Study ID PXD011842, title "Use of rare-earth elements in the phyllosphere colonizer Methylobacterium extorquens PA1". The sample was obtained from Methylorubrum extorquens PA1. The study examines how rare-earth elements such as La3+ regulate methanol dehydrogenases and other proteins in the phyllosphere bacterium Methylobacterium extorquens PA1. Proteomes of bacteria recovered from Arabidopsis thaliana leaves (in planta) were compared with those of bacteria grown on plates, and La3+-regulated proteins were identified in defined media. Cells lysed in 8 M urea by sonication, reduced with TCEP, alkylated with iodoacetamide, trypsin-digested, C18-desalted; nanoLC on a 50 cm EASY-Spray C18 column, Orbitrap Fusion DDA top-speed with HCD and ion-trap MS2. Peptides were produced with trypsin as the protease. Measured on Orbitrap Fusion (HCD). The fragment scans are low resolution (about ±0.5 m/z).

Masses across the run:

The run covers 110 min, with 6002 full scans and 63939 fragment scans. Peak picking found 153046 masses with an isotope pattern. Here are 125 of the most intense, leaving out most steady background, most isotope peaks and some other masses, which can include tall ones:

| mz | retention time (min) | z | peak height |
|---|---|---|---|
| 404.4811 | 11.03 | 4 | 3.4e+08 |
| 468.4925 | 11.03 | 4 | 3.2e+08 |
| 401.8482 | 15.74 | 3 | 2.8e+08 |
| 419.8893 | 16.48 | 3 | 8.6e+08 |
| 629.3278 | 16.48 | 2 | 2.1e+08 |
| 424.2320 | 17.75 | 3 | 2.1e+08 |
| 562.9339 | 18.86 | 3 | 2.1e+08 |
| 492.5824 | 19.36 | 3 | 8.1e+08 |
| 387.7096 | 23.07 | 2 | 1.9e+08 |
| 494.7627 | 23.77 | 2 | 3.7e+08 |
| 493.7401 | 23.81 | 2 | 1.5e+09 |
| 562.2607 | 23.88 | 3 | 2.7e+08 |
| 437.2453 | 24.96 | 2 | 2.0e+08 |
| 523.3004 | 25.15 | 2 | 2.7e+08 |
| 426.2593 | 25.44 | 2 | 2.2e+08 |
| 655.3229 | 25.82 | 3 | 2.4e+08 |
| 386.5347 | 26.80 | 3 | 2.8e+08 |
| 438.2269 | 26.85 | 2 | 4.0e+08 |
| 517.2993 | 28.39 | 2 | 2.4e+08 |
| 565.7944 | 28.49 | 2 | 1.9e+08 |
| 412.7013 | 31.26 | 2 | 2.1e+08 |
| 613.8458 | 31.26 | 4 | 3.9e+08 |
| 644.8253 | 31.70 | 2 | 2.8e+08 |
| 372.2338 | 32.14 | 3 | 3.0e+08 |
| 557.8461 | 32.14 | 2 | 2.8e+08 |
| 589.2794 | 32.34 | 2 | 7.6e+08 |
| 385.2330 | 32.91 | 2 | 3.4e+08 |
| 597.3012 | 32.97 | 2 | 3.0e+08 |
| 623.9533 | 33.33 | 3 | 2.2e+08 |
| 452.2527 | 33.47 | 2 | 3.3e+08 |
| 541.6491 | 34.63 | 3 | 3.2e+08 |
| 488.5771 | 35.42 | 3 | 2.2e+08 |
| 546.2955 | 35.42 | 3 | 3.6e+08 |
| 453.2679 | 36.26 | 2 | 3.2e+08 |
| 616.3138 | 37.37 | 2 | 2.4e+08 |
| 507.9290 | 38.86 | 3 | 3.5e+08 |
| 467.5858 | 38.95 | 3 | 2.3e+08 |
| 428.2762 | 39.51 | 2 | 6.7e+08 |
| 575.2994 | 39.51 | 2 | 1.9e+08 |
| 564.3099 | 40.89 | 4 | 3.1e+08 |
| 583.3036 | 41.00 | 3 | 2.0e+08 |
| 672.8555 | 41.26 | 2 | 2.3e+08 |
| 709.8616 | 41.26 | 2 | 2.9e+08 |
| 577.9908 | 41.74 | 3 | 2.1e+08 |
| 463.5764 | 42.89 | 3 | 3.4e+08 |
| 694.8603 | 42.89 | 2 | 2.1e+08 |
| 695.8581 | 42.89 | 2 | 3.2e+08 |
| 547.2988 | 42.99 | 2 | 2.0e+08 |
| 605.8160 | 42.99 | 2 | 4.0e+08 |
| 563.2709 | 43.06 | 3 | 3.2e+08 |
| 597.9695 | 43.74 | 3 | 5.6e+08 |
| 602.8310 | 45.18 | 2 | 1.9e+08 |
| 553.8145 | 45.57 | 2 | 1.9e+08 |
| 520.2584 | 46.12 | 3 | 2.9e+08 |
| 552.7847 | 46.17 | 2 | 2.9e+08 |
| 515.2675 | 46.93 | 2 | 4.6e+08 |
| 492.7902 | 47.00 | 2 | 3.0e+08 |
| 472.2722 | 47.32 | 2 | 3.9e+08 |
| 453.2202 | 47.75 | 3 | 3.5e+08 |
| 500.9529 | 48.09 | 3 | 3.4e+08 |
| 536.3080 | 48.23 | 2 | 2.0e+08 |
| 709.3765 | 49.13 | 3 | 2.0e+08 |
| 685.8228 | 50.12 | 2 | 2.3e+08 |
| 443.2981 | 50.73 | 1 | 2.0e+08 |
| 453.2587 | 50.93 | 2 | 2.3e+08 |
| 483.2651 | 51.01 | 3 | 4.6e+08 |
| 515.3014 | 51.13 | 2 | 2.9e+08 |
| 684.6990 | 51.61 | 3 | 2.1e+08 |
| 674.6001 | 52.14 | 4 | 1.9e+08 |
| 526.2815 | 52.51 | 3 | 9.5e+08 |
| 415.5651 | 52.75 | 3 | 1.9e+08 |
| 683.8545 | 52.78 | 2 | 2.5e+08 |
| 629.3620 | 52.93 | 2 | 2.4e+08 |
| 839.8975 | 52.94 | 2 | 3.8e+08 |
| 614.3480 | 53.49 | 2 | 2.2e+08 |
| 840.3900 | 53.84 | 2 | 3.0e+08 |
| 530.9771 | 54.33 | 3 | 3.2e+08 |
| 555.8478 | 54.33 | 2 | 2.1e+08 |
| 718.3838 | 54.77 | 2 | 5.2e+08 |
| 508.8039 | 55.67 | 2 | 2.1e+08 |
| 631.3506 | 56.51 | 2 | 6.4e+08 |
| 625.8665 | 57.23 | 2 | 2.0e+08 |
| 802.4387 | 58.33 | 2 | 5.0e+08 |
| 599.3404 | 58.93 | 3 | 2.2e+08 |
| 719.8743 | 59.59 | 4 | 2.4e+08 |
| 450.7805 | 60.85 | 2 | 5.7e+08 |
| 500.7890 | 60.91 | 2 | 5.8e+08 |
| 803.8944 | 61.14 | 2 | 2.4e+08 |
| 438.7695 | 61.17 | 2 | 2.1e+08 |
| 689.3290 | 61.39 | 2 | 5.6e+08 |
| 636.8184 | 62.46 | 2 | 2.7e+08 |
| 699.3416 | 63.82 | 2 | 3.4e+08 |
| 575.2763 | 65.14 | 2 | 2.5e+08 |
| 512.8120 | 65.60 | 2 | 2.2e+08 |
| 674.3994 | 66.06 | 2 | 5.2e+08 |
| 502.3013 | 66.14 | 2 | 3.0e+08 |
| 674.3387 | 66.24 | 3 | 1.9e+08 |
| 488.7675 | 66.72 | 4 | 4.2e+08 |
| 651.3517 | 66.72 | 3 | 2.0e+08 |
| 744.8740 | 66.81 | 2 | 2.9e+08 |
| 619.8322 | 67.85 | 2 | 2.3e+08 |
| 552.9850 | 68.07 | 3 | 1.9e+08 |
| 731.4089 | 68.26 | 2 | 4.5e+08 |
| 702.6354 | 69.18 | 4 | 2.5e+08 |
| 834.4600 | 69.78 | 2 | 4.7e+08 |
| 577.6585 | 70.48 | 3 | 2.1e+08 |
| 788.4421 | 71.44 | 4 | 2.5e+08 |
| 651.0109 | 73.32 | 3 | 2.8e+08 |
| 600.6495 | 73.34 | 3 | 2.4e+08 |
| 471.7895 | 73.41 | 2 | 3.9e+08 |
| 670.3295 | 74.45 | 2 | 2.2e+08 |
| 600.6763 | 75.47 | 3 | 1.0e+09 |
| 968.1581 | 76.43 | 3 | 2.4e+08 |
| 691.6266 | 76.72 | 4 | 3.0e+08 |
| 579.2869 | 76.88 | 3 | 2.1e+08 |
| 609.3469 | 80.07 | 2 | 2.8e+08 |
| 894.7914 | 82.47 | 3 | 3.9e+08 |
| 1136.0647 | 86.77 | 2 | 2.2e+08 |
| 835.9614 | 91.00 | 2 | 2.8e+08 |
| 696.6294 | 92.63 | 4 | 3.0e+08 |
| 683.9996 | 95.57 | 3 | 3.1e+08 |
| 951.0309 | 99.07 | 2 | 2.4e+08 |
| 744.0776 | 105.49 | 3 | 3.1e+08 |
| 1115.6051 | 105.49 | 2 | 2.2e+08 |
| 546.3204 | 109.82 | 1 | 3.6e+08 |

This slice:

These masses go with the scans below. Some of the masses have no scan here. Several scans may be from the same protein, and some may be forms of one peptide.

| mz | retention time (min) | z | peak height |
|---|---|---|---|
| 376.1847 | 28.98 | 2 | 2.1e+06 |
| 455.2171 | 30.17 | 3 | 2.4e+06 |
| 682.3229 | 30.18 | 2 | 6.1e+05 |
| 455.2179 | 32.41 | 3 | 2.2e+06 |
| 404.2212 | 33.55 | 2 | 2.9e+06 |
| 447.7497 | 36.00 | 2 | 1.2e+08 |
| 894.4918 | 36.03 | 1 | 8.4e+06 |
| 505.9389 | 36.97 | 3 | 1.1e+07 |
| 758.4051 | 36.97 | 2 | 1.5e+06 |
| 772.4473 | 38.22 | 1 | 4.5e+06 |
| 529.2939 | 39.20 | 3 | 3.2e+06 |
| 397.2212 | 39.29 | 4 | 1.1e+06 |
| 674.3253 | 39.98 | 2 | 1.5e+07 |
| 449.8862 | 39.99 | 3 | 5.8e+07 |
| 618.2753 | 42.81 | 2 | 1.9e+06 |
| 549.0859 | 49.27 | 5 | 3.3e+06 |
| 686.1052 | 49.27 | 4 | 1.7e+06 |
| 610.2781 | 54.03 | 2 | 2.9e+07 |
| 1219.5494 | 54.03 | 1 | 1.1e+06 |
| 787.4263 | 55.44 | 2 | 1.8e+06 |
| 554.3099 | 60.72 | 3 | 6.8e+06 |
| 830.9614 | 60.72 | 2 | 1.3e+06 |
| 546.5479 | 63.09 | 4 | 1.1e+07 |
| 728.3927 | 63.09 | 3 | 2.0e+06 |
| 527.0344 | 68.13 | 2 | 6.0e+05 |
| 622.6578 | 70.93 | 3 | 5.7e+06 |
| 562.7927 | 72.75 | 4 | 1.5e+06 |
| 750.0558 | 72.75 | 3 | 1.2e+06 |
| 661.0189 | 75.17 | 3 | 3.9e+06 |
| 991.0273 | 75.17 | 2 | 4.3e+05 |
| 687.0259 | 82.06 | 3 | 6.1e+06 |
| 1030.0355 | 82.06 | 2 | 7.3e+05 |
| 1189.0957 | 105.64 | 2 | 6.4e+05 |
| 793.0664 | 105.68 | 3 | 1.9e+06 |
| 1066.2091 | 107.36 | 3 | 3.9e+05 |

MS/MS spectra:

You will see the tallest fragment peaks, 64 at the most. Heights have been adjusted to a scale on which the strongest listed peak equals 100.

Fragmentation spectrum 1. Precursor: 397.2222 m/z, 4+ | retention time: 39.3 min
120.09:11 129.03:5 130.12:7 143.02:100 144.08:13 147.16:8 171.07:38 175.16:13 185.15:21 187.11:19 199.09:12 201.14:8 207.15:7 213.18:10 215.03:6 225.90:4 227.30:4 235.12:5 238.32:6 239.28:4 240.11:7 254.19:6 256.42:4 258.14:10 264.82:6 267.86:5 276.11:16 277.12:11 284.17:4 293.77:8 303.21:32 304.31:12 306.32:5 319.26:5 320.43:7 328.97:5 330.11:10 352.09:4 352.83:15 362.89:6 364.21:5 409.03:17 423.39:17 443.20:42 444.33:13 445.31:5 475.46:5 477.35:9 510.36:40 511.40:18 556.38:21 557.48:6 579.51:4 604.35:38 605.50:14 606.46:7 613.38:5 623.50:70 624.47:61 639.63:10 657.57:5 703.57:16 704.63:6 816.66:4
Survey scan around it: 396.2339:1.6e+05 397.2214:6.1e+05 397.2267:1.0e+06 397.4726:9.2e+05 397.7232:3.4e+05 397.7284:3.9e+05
Peaks accounted for: 175.16 y1; 303.21 y2; 604.35 y5; 409.03 y7++; 443.20 b4; 254.19 b2-NH3; 556.38 b5 or b10++; 444.33 b4 iso1; 605.50 y5 iso1
Candidates:
#1 NRGDLTILVEGDKR	99%

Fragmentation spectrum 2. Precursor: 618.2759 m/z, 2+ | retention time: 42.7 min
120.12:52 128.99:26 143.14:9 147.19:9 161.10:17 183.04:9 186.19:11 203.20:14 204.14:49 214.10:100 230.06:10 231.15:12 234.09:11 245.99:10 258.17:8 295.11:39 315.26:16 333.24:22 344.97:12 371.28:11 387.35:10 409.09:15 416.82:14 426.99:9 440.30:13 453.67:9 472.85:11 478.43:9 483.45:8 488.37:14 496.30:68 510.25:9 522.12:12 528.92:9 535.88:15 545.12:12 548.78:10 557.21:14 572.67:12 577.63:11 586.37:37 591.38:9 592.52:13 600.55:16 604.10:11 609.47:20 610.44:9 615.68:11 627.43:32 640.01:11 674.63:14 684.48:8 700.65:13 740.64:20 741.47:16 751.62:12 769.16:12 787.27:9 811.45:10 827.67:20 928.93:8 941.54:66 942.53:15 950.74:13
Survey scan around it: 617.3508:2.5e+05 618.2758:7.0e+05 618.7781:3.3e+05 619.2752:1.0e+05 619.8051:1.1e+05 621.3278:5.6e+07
Peaks accounted for: 147.19 y1; 204.14 y2; 333.24 y3; 627.43 y5; 827.67 y7; 941.54 y8; 545.12 y9++; 295.11 b2; 409.09 b3; 186.19 y2-H2O; 315.26 y3-H2O; 591.38 b5-H2O; 478.43 b4-H2O or y4-H2O; 496.30 y4 or b4; 740.64 y6 or b6; 942.53 y8 iso1
Candidates:
#1 FM(+15.99)NSIMYEGK	99%

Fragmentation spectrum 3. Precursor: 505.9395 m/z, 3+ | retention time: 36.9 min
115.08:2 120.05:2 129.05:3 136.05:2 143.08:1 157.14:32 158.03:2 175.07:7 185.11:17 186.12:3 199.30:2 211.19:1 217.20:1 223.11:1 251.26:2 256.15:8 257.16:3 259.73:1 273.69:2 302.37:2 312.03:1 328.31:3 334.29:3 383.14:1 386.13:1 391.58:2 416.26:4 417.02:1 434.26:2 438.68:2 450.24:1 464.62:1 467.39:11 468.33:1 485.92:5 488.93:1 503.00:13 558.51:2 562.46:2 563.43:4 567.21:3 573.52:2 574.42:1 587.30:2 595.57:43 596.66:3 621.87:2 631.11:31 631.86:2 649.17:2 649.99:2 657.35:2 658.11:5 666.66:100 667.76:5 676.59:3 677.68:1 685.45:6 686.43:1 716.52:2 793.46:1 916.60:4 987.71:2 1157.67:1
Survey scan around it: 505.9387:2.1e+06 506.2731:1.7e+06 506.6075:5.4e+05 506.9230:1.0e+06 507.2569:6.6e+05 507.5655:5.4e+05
Peaks accounted for: 175.07 y1; 467.39 y8++; 595.57 y11++; 631.11 y12++; 666.66 y13++; 185.11 b2; 256.15 b3; 157.14 a2; 503.00 y9++ or y4; 120.05 immonium F
Candidates:
#1 AIAAGQAPFVSRGDR	99%

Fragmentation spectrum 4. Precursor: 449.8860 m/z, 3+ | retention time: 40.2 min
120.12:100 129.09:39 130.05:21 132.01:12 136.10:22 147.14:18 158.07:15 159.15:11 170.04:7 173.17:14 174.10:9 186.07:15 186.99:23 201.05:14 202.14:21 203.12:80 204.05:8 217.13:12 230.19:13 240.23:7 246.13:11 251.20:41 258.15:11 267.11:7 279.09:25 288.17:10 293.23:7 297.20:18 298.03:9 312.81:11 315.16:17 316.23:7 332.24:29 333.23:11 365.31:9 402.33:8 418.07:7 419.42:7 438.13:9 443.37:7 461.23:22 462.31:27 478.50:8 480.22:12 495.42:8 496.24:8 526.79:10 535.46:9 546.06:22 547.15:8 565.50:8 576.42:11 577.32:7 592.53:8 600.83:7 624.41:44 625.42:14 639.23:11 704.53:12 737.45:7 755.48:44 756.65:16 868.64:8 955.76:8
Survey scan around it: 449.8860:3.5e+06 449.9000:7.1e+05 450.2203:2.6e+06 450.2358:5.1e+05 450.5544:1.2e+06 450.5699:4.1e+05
Peaks accounted for: 147.14 y1; 332.24 y3; 461.23 y4; 624.41 y5; 312.81 y5++; 755.48 y6; 868.64 y7; 478.50 y8++; 535.46 y9++; 600.83 y10++; 279.09 b2; 480.22 b4; 297.20 b5++; 129.09 y1-H2O; 258.15 y2-NH3; 315.16 y3-NH3; 443.37 y4-H2O; 737.45 y6-H2O; 288.17 b5-H2O++; 251.20 a2; 365.31 a3; 120.12 immonium F; 136.10 immonium Y; 625.42 y5 iso1; 756.65 y6 iso1
Candidates:
#1 FMNSIMYEGKK	98%

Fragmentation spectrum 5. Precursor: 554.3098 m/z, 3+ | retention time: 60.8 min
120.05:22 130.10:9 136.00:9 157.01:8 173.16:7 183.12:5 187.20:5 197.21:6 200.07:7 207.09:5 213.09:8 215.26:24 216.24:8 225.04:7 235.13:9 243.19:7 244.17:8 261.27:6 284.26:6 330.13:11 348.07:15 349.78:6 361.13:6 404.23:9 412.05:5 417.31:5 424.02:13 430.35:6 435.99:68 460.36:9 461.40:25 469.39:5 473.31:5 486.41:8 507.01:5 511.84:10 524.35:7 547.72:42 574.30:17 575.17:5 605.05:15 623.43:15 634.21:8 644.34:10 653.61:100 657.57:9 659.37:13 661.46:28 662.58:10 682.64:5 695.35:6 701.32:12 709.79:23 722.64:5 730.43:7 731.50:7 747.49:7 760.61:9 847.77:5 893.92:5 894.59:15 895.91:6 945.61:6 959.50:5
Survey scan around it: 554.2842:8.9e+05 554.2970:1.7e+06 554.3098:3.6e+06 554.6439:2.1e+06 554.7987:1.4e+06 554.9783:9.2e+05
Peaks accounted for: 361.13 y3; 460.36 y4; 894.59 y8; 511.84 y9++; 547.72 y10++; 605.05 y11++; 653.61 y12++; 435.99 y12+++; 709.79 y13++; 243.19 b2; 130.10 y1-NH3; 644.34 y12-H2O++; 225.04 b2-H2O; 215.26 a2; 136.00 immonium Y
Candidates:
#1 EIIPDAKYGDVVLTK	99%

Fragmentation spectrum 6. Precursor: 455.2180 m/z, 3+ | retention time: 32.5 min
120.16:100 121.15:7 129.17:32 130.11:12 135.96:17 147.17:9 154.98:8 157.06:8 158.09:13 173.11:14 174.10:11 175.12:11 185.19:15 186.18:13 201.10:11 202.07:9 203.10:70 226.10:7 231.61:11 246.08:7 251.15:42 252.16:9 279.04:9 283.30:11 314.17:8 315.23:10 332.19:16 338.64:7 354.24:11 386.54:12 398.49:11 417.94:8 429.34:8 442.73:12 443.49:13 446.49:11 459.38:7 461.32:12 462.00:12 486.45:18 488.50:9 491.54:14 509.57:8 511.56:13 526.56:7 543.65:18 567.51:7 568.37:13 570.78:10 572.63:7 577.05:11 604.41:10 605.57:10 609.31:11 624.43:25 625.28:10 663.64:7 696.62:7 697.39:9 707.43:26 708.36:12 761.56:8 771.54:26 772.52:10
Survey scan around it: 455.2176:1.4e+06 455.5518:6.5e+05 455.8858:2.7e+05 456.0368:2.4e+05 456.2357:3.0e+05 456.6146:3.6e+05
Compared with scan 4, this peptide measures about 16.00 Da heavier. The peaks in common include that scan's b2, y1, y3, y4 and y5. Moved by the same mass, divided by the ion's charge: scan 4's y6 to 771.54, y8++ to 486.45, y9++ to 543.65.
Peaks accounted for: 147.17 y1; 332.19 y3; 461.32 y4; 624.43 y5; 771.54 y6; 386.54 y6++; 442.73 y7++; 486.45 y8++; 543.65 y9++; 279.04 b2; 129.17 y1-H2O; 315.23 y3-NH3; 203.10 y5-H2O+++; 251.15 a2; 120.16 immonium F; 135.96 immonium Y; 625.28 y5 iso1; 772.52 y6 iso1
Candidates:
#1 FMNSIM(+15.99)YEGKK	99%

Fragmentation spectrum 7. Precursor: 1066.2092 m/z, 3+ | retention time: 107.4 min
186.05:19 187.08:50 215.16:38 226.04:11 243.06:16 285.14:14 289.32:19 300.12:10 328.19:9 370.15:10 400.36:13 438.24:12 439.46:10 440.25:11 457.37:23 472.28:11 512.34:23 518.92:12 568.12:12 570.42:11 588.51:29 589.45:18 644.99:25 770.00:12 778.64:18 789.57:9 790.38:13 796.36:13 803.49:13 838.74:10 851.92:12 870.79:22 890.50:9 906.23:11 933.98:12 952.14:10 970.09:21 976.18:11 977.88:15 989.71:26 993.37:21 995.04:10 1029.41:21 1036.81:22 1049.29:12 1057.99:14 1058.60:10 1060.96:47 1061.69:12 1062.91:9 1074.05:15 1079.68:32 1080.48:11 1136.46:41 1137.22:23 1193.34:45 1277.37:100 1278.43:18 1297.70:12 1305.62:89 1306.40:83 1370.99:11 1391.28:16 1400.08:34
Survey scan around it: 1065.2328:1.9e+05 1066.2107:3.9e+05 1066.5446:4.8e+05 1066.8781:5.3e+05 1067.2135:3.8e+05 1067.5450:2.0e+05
Peaks accounted for: 838.74 y7; 906.23 y16++; 993.37 y18++; 1136.46 y21++; 1305.62 y25++; 870.79 y25+++; 1370.99 y26++; 976.18 y28+++; 215.16 b2; 400.36 b4; 457.37 b5; 588.51 b6; 440.25 b5-NH3; 570.42 b6-H2O; 796.36 b9-NH3; 770.00 b17-H2O++; 187.08 a2
Candidates:
#1 DVGQGMGPALNTASSLGAYILADRGTWLSFK	90%

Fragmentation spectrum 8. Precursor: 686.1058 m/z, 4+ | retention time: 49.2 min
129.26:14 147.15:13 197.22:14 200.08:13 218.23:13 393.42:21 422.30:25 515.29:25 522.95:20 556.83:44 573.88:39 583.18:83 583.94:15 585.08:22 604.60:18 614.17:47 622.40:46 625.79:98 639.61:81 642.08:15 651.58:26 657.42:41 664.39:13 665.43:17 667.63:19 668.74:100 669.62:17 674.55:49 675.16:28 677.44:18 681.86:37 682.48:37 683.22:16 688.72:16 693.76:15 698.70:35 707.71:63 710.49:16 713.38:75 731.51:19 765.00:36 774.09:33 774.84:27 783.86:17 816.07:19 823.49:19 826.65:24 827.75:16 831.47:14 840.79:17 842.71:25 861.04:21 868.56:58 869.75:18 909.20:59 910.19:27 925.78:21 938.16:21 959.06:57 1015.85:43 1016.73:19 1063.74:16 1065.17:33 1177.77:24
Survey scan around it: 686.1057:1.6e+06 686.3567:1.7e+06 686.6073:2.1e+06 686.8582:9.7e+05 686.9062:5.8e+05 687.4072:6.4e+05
Peaks accounted for: 147.15 y1; 218.23 y2; 422.30 y4; 622.40 y6; 868.56 y8; 840.79 y15++; 909.20 y16++; 639.61 y17+++; 677.44 y18+++; 515.29 b5; 614.17 b6; 713.38 b7; 826.65 b8; 1177.77 b11; 667.63 b12++; 816.07 b15++; 625.79 b17+++; 674.55 b18+++; 707.71 b19+++; 197.22 b2-NH3; 129.26 a1 or y1-H2O; 774.09 b21+++ or y14-H2O++; 681.86 parent-H2O++++; 827.75 b8 iso1; 869.75 y8 iso1
Candidates:
#1 RGDADVVLVHDRPAEDKFVAEGFAK	99%

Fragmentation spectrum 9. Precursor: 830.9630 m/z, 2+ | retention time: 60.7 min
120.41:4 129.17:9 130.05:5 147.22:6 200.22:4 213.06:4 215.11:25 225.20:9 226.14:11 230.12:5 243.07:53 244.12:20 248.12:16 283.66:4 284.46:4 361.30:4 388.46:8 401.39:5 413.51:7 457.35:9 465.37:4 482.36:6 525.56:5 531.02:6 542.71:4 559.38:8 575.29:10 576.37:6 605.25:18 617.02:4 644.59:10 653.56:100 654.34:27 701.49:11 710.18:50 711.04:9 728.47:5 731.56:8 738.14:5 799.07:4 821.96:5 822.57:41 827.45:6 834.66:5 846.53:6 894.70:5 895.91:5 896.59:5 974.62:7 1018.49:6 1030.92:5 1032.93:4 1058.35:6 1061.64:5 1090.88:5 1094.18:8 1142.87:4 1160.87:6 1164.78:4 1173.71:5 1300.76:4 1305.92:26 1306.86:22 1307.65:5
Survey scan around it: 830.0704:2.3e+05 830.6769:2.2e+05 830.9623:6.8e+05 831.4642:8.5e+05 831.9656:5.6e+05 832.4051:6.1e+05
The same neutral mass as scan 5, in a different charge state and at about the same time. Recurring here: scan 5's b2, y3, y11++, y12++ and y13++.
Peaks accounted for: 147.22 y1; 248.12 y2; 361.30 y3; 559.38 y5; 731.56 y7; 605.25 y11++; 1305.92 y12; 653.56 y12++; 710.18 y13++; 243.07 b2; 1300.76 b12; 129.17 y1-H2O; 230.12 y2-H2O; 644.59 y12-H2O++; 225.20 b2-H2O; 226.14 b2-NH3; 215.11 a2; 1173.71 a11; 821.96 parent-H2O++; 1306.86 y12 iso1
Candidates:
#1 EIIPDAKYGDVVLTK	99%

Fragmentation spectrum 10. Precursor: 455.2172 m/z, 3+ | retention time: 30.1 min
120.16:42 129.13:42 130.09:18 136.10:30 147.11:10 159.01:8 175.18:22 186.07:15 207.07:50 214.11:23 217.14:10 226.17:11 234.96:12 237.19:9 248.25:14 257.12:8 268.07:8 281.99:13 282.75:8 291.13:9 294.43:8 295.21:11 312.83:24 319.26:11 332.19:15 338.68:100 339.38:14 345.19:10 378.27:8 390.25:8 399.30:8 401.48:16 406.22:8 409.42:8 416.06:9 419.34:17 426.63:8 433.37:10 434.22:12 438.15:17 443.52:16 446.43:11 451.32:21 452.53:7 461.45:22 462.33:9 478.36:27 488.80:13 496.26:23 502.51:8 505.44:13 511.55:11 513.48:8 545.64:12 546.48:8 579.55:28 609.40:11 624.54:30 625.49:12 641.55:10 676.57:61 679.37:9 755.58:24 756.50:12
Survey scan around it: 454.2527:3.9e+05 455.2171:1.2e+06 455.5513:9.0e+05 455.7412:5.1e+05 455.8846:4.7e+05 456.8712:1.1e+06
Compared with scan 4, this peptide measures about 15.99 Da heavier. The peaks in common include that scan's y4, y5, y5++ and y6. Shifted by that mass: that scan's b2 to 295.21, b4 to 496.26.
Peaks accounted for: 461.45 y4; 624.54 y5; 312.83 y5++; 755.58 y6; 378.27 y6++; 295.21 b2; 409.42 b3; 496.26 b4; 545.64 b9++; 478.36 y8++ or b4-H2O; 609.40 b5 or b10++; 120.16 immonium F; 462.33 y4 iso1; 625.49 y5 iso1; 756.50 y6 iso1
Candidates:
#1 FM(+15.99)NSIMYEGKK	99%

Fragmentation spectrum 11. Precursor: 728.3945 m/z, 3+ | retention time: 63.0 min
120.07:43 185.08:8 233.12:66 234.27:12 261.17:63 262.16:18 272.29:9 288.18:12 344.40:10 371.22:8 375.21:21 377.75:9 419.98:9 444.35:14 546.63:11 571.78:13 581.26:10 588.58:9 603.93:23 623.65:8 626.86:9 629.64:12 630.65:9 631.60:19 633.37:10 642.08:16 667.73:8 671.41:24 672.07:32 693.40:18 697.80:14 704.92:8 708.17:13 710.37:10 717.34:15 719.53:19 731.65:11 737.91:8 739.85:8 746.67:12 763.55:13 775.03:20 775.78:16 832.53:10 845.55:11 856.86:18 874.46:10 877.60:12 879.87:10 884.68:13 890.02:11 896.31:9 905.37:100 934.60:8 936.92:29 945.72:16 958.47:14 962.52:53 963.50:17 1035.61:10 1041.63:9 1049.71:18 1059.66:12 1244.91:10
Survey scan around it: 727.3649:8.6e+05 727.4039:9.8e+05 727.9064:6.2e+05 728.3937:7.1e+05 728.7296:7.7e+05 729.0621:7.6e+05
Peaks accounted for: 444.35 y4; 581.26 y5; 419.98 y7++; 1049.71 y9; 631.60 y11++; 746.67 y13++; 775.03 y14++; 856.86 y15++; 905.37 y16++; 603.93 y16+++; 261.17 b2; 375.21 b3; 233.12 a2; 1035.61 b9 or y18++; 120.07 immonium F
Candidates:
#1 LFNPYGVMLVNPEKHPTVK	99%

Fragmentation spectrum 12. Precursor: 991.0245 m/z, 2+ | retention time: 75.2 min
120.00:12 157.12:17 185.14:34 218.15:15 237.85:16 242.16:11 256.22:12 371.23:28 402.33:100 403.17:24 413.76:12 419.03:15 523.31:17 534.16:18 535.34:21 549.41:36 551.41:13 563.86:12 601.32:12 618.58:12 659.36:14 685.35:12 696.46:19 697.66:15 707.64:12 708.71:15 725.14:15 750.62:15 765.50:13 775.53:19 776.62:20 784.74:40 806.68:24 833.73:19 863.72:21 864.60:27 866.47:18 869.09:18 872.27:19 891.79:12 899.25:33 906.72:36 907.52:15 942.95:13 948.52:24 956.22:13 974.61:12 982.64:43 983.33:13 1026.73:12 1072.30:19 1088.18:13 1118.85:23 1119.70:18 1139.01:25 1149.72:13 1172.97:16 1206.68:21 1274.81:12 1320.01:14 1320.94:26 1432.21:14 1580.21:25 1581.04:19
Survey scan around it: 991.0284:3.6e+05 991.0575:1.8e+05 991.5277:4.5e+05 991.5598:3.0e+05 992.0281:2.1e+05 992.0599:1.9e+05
Peaks accounted for: 218.15 y2; 402.33 y4; 549.41 y5; 696.46 y6; 906.72 y8; 1206.68 y11; 863.72 y15++; 899.25 y16++; 185.14 b2; 256.22 b3; 371.23 b4; 775.53 b7; 157.12 a2; 403.17 y4 iso1; 907.52 y8 iso1
Candidates:
#1 AIADYKINGEPLFFPSAK	99%

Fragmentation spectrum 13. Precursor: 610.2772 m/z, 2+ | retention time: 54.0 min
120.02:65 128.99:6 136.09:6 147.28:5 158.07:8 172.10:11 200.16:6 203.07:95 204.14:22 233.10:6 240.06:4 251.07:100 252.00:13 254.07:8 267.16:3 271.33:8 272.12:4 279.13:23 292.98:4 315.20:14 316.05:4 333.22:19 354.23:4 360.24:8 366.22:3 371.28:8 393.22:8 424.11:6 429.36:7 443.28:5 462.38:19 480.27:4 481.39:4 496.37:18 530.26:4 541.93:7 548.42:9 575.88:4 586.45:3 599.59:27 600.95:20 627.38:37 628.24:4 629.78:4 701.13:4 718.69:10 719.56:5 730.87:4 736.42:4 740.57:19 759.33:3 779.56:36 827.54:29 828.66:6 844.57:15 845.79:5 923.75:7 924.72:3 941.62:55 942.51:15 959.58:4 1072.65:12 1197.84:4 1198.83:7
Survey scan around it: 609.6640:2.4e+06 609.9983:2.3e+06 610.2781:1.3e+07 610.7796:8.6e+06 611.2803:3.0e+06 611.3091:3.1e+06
Compared with scan 2, the neutral mass is about 16.00 Da lighter. Shared peaks include scan 2's y1, y3, y5, y7 and y8. Shifted by that mass: that scan's b2 to 279.13, b3 to 393.22.
Peaks accounted for: 147.28 y1; 333.22 y3; 496.37 y4; 627.38 y5; 740.57 y6; 827.54 y7; 941.62 y8; 1072.65 y9; 279.13 b2; 393.22 b3; 480.27 b4; 315.20 y3-H2O; 462.38 b4-H2O; 251.07 a2; 136.09 immonium Y; 628.24 y5 iso1; 828.66 y7 iso1; 942.51 y8 iso1
Candidates:
#1 FMNSIMYEGK	99%

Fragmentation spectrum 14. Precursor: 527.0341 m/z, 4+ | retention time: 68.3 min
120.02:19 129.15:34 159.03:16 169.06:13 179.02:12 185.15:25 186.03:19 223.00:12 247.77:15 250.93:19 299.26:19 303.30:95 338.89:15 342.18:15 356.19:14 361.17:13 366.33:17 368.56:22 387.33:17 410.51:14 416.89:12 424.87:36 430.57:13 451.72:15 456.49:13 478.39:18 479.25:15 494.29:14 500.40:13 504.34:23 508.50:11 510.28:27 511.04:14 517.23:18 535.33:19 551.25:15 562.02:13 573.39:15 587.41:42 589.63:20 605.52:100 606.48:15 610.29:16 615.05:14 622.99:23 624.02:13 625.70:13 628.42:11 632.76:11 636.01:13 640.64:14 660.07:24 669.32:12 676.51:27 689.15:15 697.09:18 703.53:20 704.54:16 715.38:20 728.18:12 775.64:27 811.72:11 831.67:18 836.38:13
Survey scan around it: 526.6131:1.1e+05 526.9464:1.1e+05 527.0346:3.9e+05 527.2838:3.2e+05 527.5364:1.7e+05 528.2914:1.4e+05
Peaks accounted for: 361.17 y3; 508.50 y4; 605.52 y5; 303.30 y5++; 676.51 y6; 342.18 b4; 587.41 b12++; 622.99 b13++; 715.38 b15++; 120.02 immonium F; 606.48 y5 iso1
Candidates:
#1 GKGVDDAFKAIAAGQAPFVSR	95%

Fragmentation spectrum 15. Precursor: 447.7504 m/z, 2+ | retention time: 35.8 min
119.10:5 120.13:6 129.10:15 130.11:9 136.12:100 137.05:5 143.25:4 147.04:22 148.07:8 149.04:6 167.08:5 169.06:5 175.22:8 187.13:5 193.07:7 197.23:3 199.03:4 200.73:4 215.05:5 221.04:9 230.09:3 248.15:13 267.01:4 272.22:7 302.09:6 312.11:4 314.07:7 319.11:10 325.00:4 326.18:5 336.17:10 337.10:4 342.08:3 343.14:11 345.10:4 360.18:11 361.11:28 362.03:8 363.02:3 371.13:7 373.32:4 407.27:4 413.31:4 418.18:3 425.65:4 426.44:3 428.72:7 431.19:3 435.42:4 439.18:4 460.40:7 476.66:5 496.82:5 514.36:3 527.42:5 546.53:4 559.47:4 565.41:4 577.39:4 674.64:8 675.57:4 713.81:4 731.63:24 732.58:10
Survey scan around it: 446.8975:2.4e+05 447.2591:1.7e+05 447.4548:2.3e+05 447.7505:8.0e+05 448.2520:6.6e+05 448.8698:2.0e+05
Compared with scan 9, the neutral mass is about 766.43 Da lighter. The peaks in common include that scan's y1, y2, y3, y5 and y7.
Peaks accounted for: 147.04 y1; 248.15 y2; 361.11 y3; 460.40 y4; 559.47 y5; 674.64 y6; 731.63 y7; 221.04 b2; 336.17 b3; 129.10 y1-H2O; 343.14 y3-H2O; 193.07 a2; 362.03 y3 iso1; 675.57 y6 iso1; 732.58 y7 iso1
Candidates:
#1 YGDVVLTK	99%

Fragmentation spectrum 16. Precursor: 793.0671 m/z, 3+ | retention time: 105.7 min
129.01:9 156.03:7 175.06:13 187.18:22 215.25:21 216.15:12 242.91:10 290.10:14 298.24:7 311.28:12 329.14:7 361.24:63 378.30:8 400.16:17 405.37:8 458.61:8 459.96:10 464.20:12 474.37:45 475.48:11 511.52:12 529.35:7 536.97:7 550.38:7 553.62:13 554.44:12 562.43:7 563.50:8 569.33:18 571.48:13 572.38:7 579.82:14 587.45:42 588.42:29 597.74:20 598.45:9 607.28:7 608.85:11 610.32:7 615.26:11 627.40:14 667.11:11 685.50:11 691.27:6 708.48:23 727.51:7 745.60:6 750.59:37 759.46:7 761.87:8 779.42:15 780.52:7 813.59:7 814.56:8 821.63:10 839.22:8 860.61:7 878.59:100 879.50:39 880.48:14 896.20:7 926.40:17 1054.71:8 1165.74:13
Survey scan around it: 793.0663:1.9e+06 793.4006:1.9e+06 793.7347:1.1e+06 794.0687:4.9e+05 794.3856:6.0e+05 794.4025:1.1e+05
Peaks accounted for: 175.06 y1; 290.10 y2; 361.24 y3; 474.37 y4; 587.45 y5; 821.63 y7; 878.59 y8; 1165.74 y11; 215.25 b2; 400.16 b4; 813.59 b9; 926.40 b10; 571.48 b12++; 814.56 b18++; 860.61 y8-H2O; 627.40 b7-H2O; 562.43 b12-H2O++; 187.18 a2; 750.59 y6 or b16++; 475.48 y4 iso1; 879.50 y8 iso1
Candidates:
#1 DVGQGMGPALNTASSLGAYILADR	99%

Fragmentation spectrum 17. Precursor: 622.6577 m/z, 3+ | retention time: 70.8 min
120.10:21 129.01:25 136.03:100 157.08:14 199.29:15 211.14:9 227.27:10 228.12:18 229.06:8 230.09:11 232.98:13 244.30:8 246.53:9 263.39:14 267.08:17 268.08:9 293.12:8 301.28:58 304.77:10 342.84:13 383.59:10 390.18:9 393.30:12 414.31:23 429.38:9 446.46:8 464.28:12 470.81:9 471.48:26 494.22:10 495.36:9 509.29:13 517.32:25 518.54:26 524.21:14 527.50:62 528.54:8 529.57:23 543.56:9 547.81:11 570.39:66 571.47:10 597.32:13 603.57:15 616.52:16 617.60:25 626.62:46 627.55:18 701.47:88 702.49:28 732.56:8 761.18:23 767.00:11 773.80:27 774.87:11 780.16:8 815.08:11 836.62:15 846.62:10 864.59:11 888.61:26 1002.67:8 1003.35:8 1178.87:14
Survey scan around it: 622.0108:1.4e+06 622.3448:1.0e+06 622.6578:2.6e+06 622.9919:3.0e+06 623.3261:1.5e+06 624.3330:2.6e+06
Peaks accounted for: 244.30 y2; 301.28 y3; 414.31 y4; 527.50 y5; 626.62 y6; 888.61 y8; 1002.67 y9; 228.12 b2; 471.48 b4; 570.39 b5; 701.47 b6; 864.59 b7; 211.14 b2-NH3; 227.27 y2-NH3 or b4-H2O++; 120.10 immonium F; 136.03 immonium Y; 528.54 y5 iso1; 571.47 b5 iso1; 627.55 y6 iso1; 702.49 b6 iso1
Candidates:
#1 ARQDVMYNDFVLIGPK	99%

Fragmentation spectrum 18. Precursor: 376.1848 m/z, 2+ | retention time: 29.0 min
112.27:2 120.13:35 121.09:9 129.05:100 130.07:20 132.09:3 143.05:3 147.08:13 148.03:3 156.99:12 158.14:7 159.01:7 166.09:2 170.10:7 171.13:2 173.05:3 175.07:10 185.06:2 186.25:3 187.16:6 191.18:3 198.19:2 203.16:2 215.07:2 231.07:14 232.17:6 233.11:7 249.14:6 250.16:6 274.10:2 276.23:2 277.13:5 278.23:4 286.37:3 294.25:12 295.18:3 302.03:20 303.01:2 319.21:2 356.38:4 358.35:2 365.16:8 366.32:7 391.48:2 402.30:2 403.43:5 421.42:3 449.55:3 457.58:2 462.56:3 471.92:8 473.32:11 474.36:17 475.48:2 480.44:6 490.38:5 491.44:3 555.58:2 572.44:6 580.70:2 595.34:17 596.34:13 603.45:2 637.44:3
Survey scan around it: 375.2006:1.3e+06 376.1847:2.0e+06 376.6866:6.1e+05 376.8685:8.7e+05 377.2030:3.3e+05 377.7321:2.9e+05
Peaks accounted for: 147.08 y1; 294.25 y2; 365.16 y3; 595.34 y5; 156.99 b2; 276.23 y2-H2O; 277.13 y2-NH3; 129.05 a2; 120.13 immonium F
Candidates:
#1 GVDDAFK	80%

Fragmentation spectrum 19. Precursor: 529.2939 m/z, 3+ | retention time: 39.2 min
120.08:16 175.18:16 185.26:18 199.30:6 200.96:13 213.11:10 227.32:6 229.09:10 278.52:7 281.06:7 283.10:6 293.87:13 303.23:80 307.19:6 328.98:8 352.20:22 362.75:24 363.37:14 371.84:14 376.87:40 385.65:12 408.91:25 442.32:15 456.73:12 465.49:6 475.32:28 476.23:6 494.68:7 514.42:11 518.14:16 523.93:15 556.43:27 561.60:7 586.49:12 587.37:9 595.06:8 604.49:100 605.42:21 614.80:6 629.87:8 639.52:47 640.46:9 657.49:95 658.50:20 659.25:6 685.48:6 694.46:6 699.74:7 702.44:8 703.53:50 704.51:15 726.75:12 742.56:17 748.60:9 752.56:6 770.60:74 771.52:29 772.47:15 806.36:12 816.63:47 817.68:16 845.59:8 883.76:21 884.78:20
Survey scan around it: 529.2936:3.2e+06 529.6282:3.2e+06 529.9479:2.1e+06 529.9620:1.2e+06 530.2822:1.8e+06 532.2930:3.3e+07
The same neutral mass as scan 1, in a different charge state and at about the same time. Shared peaks include that scan's y1, y2, y5 and y7++.
Peaks accounted for: 175.18 y1; 303.23 y2; 475.32 y4; 604.49 y5; 703.53 y6; 816.63 y7; 408.91 y7++; 465.49 y8++; 629.87 y11++; 657.49 b6; 770.60 b7; 883.76 b8; 442.32 b8++; 685.48 y6-H2O; 639.52 b6-H2O; 752.56 b7-H2O; 376.87 b7-H2O++; 556.43 b5 or b10++; 476.23 y4 iso1; 605.42 y5 iso1; 704.51 y6 iso1; 771.52 b7 iso1; 817.68 y7 iso1
Candidates:
#1 NRGDLTILVEGDKR	99%

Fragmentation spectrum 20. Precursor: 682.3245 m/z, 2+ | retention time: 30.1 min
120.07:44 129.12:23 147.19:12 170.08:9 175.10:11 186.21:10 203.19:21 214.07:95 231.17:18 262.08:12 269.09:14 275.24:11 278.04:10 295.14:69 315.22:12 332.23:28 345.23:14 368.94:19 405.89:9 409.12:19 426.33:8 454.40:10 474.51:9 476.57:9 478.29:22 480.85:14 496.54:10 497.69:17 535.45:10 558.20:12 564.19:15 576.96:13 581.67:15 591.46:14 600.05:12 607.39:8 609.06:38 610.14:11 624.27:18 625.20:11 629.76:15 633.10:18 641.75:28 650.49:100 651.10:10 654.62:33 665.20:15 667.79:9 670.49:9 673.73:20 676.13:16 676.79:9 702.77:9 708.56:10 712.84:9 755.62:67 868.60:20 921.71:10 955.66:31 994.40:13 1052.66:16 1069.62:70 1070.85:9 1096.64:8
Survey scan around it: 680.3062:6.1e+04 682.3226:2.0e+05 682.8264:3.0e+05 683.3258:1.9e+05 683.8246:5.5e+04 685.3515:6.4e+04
The same neutral mass as scan 6, in a different charge state, but 2 min earlier. A modification may sit on another residue here, which would move the fragments between the two sites. Recurring here: scan 6's y1, y3 and y5.
Peaks accounted for: 147.19 y1; 275.24 y2; 332.23 y3; 624.27 y5; 755.62 y6; 868.60 y7; 955.66 y8; 1069.62 y9; 535.45 y9++; 295.14 b2; 409.12 b3; 129.12 y1-H2O; 315.22 y3-NH3; 478.29 b4-H2O or y8++; 609.06 y10++ or b5
Candidates:
#1 FM(+15.99)NSIMYEGKK	99%

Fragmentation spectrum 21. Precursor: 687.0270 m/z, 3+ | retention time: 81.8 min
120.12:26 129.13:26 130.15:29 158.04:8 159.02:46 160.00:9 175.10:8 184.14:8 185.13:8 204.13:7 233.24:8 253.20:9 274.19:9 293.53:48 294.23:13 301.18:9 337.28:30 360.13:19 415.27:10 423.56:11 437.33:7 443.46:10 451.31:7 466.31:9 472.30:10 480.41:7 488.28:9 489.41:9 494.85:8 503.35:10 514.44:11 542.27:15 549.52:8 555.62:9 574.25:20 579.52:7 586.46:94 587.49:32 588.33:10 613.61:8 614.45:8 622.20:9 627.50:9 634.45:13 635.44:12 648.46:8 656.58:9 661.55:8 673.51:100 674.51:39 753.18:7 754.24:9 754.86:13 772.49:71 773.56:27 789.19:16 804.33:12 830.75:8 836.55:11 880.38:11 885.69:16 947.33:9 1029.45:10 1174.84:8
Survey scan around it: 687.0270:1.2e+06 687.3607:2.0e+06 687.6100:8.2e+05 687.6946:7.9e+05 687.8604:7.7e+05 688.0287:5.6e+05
Peaks accounted for: 175.10 y1; 360.13 y3; 489.41 y4; 586.46 y5; 673.51 y6; 337.28 y6++; 772.49 y7; 885.69 y8; 443.46 y8++; 542.27 b5; 613.61 b6; 437.33 b8++; 494.85 b9++; 1174.84 b10; 472.30 y4-NH3; 514.44 a5; 120.12 immonium F; 159.02 immonium W; 587.49 y5 iso1; 674.51 y6 iso1; 773.56 y7 iso1
Candidates:
#1 VKEGQAFIDWLVSPEGQR	99%

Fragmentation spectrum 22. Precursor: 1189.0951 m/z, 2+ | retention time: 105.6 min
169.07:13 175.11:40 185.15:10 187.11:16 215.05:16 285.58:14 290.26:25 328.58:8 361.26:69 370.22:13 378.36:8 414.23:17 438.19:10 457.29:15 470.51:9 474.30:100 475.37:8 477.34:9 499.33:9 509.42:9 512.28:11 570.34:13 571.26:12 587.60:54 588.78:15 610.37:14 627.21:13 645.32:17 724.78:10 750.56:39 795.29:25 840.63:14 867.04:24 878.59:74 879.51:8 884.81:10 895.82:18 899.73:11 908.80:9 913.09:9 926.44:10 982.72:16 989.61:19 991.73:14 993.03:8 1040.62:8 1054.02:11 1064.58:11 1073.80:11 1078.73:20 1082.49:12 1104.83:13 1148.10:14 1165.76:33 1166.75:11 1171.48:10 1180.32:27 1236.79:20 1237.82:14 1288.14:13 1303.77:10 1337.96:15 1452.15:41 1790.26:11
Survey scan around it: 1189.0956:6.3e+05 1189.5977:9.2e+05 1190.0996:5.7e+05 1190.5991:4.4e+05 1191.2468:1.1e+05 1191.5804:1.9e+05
Same neutral mass as scan 16, in a different charge state and at about the same time. Recurring here: that scan's b10, y1, y2, y3, y4, y5, y8 and y11.
Peaks accounted for: 175.11 y1; 290.26 y2; 361.26 y3; 474.30 y4; 587.60 y5; 750.56 y6; 878.59 y8; 991.73 y9; 1078.73 y10; 1165.76 y11; 1236.79 y12; 1337.96 y13; 867.04 y17++; 895.82 y18++; 989.61 y20++; 457.29 b5; 645.32 b7; 926.44 b10; 1040.62 b11; 570.34 b6-H2O; 187.11 a2; 1180.32 parent-H2O++; 475.37 y4 iso1; 588.78 y5 iso1; 879.51 y8 iso1; 1166.75 y11 iso1; 1237.82 y12 iso1
Candidates:
#1 DVGQGMGPALNTASSLGAYILADR	99%

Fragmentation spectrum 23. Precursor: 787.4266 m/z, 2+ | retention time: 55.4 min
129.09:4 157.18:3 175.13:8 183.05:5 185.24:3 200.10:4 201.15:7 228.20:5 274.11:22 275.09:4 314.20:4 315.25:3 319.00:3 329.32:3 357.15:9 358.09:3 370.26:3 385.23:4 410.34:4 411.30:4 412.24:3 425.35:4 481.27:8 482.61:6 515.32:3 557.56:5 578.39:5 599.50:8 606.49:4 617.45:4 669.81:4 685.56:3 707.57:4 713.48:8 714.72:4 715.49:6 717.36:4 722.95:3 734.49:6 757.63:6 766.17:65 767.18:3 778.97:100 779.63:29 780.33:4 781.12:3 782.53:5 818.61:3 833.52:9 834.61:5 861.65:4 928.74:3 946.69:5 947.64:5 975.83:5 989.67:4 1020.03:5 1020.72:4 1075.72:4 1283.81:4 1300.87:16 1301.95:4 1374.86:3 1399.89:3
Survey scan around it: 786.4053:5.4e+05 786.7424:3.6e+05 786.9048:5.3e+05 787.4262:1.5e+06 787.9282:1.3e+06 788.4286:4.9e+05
Peaks accounted for: 175.13 y1; 274.11 y2; 599.50 y5; 989.67 y8; 1374.86 y13; 200.10 b1; 1300.87 b12; 1399.89 b13; 157.18 y1-H2O; 1283.81 b12-NH3; 557.56 a6; 1301.95 b12 iso1
Candidates:
#1 (+43.01)-RVGGATYQVPVEVR	35%

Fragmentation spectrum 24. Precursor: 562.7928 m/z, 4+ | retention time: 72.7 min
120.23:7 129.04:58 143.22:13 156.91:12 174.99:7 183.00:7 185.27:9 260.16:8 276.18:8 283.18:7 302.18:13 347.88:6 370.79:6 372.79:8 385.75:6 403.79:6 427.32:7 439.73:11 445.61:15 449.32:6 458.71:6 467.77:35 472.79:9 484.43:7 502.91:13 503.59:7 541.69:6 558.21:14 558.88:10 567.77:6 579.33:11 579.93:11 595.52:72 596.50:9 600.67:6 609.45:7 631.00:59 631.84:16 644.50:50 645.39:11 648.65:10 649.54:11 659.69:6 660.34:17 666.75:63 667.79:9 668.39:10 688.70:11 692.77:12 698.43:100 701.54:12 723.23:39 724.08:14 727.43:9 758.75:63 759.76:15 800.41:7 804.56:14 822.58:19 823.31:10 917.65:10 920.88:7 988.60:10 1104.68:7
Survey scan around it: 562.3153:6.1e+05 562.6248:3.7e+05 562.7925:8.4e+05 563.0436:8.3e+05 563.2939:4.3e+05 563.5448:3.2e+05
Against scan 3, this peptide measures about 732.35 Da heavier. Shared peaks include scan 3's y1, y11++, y12++ and y13++.
Peaks accounted for: 174.99 y1; 595.52 y11++; 631.00 y12++; 666.75 y13++; 723.23 y14++; 758.75 y15++; 822.58 y16++; 659.69 y19+++; 156.91 b2; 558.88 b12++; 129.04 a2; 502.91 y9++ or y4; 988.60 b10 or y19++
Candidates:
#1 GVDDAFKAIAAGQAPFVSRGDR	99%

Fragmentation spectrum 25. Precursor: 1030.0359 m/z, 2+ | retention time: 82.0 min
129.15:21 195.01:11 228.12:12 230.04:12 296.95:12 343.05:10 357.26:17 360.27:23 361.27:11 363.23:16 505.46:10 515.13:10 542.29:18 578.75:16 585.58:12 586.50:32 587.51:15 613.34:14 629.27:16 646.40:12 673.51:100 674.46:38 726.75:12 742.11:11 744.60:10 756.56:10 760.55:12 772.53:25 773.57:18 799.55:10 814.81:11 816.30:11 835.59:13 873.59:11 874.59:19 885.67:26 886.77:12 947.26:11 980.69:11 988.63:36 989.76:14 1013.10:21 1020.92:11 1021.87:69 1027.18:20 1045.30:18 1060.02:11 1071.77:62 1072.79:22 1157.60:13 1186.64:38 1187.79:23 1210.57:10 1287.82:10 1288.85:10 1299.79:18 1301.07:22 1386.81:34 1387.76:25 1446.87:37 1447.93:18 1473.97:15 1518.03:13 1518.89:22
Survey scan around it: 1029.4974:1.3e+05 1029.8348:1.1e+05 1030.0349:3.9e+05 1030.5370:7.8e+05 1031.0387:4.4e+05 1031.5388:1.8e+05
Same neutral mass as scan 21, in a different charge state and at about the same time. The peaks in common include scan 21's b5, b6, y3, y5, y6, y7 and y8.
Peaks accounted for: 360.27 y3; 586.50 y5; 673.51 y6; 772.53 y7; 885.67 y8; 1071.77 y9; 1186.64 y10; 1299.79 y11; 1446.87 y12; 1518.03 y13; 980.69 y17++; 228.12 b2; 357.26 b3; 542.29 b5; 613.34 b6; 760.55 b7; 873.59 b8; 988.63 b9; 1287.82 b11; 1386.81 b12; 1473.97 b13; 1157.60 b10-NH3; 587.51 y5 iso1; 674.46 y6 iso1; 886.77 y8 iso1; 989.76 b9 iso1; 1072.79 y9 iso1; 1187.79 y10 iso1; 1288.85 b11 iso1; 1387.76 b12 iso1; 1447.93 y12 iso1
Candidates:
#1 VKEGQAFIDWLVSPEGQR	99%

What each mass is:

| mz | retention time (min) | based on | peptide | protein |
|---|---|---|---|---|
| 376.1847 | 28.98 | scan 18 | GVDDAFK (uncertain) | modB, if the peptide is right |
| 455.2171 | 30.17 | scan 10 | FM(+15.99)NSIMYEGKK | rpsG |
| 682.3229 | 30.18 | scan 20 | FM(+15.99)NSIMYEGKK | rpsG |
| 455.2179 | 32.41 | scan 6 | FMNSIM(+15.99)YEGKK | rpsG |
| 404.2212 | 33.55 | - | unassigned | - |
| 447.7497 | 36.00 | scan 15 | YGDVVLTK | rpsG |
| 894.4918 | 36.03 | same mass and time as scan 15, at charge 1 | YGDVVLTK | rpsG |
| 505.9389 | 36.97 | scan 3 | AIAAGQAPFVSRGDR | modB |
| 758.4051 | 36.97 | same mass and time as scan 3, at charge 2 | AIAAGQAPFVSRGDR | modB |
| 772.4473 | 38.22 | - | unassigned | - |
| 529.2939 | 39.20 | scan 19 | NRGDLTILVEGDKR | modB |
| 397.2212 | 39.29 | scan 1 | NRGDLTILVEGDKR | modB |
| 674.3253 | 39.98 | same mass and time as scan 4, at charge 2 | FMNSIMYEGKK | rpsG |
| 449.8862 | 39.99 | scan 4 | FMNSIMYEGKK | rpsG |
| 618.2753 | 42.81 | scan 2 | FM(+15.99)NSIMYEGK | rpsG |
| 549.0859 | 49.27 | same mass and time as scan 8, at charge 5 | RGDADVVLVHDRPAEDKFVAEGFAK | modB |
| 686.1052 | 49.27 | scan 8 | RGDADVVLVHDRPAEDKFVAEGFAK | modB |
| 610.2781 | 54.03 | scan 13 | FMNSIMYEGK | rpsG |
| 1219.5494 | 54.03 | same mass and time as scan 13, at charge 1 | FMNSIMYEGK | rpsG |
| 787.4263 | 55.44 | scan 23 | (+43.01)-RVGGATYQVPVEVR (only a guess) | rpsG, if the peptide is right |
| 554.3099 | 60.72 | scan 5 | EIIPDAKYGDVVLTK | rpsG |
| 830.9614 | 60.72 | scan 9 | EIIPDAKYGDVVLTK | rpsG |
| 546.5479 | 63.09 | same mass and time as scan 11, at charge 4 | LFNPYGVMLVNPEKHPTVK | modB |
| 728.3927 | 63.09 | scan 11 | LFNPYGVMLVNPEKHPTVK | modB |
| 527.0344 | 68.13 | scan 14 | GKGVDDAFKAIAAGQAPFVSR | modB |
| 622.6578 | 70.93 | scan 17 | ARQDVMYNDFVLIGPK | a variant or close relative of modB |
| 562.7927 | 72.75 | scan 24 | GVDDAFKAIAAGQAPFVSRGDR | modB |
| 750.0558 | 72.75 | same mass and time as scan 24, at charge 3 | GVDDAFKAIAAGQAPFVSRGDR | modB |
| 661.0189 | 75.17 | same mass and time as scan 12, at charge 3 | AIADYKINGEPLFFPSAK | modB |
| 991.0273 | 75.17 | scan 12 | AIADYKINGEPLFFPSAK | modB |
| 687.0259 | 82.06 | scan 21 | VKEGQAFIDWLVSPEGQR | modB |
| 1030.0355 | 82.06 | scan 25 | VKEGQAFIDWLVSPEGQR | modB |
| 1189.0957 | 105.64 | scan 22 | DVGQGMGPALNTASSLGAYILADR | modB |
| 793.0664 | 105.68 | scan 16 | DVGQGMGPALNTASSLGAYILADR | modB |
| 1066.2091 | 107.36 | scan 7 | DVGQGMGPALNTASSLGAYILADRGTWLSFK | modB |

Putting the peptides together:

- Scans 1, 3, 7, 8, 11, 12, 14, 16, 17, 19, 21, 22, 24 and 25: 11 peptides of Molybdate or tungstate transport (modB, A0A2N9AQE1, Methylorubrum extorquens) or of its close relatives. Scan 18 may belong here too.
- Scans 2, 4, 5, 6, 9, 10, 13, 15 and 20: 4 peptides of Small ribosomal subunit protein uS7 (rpsG, A9W4P7, Methylorubrum extorquens). These scans cover residues 11-36 of its 156 residues. Scan 23 may belong here too.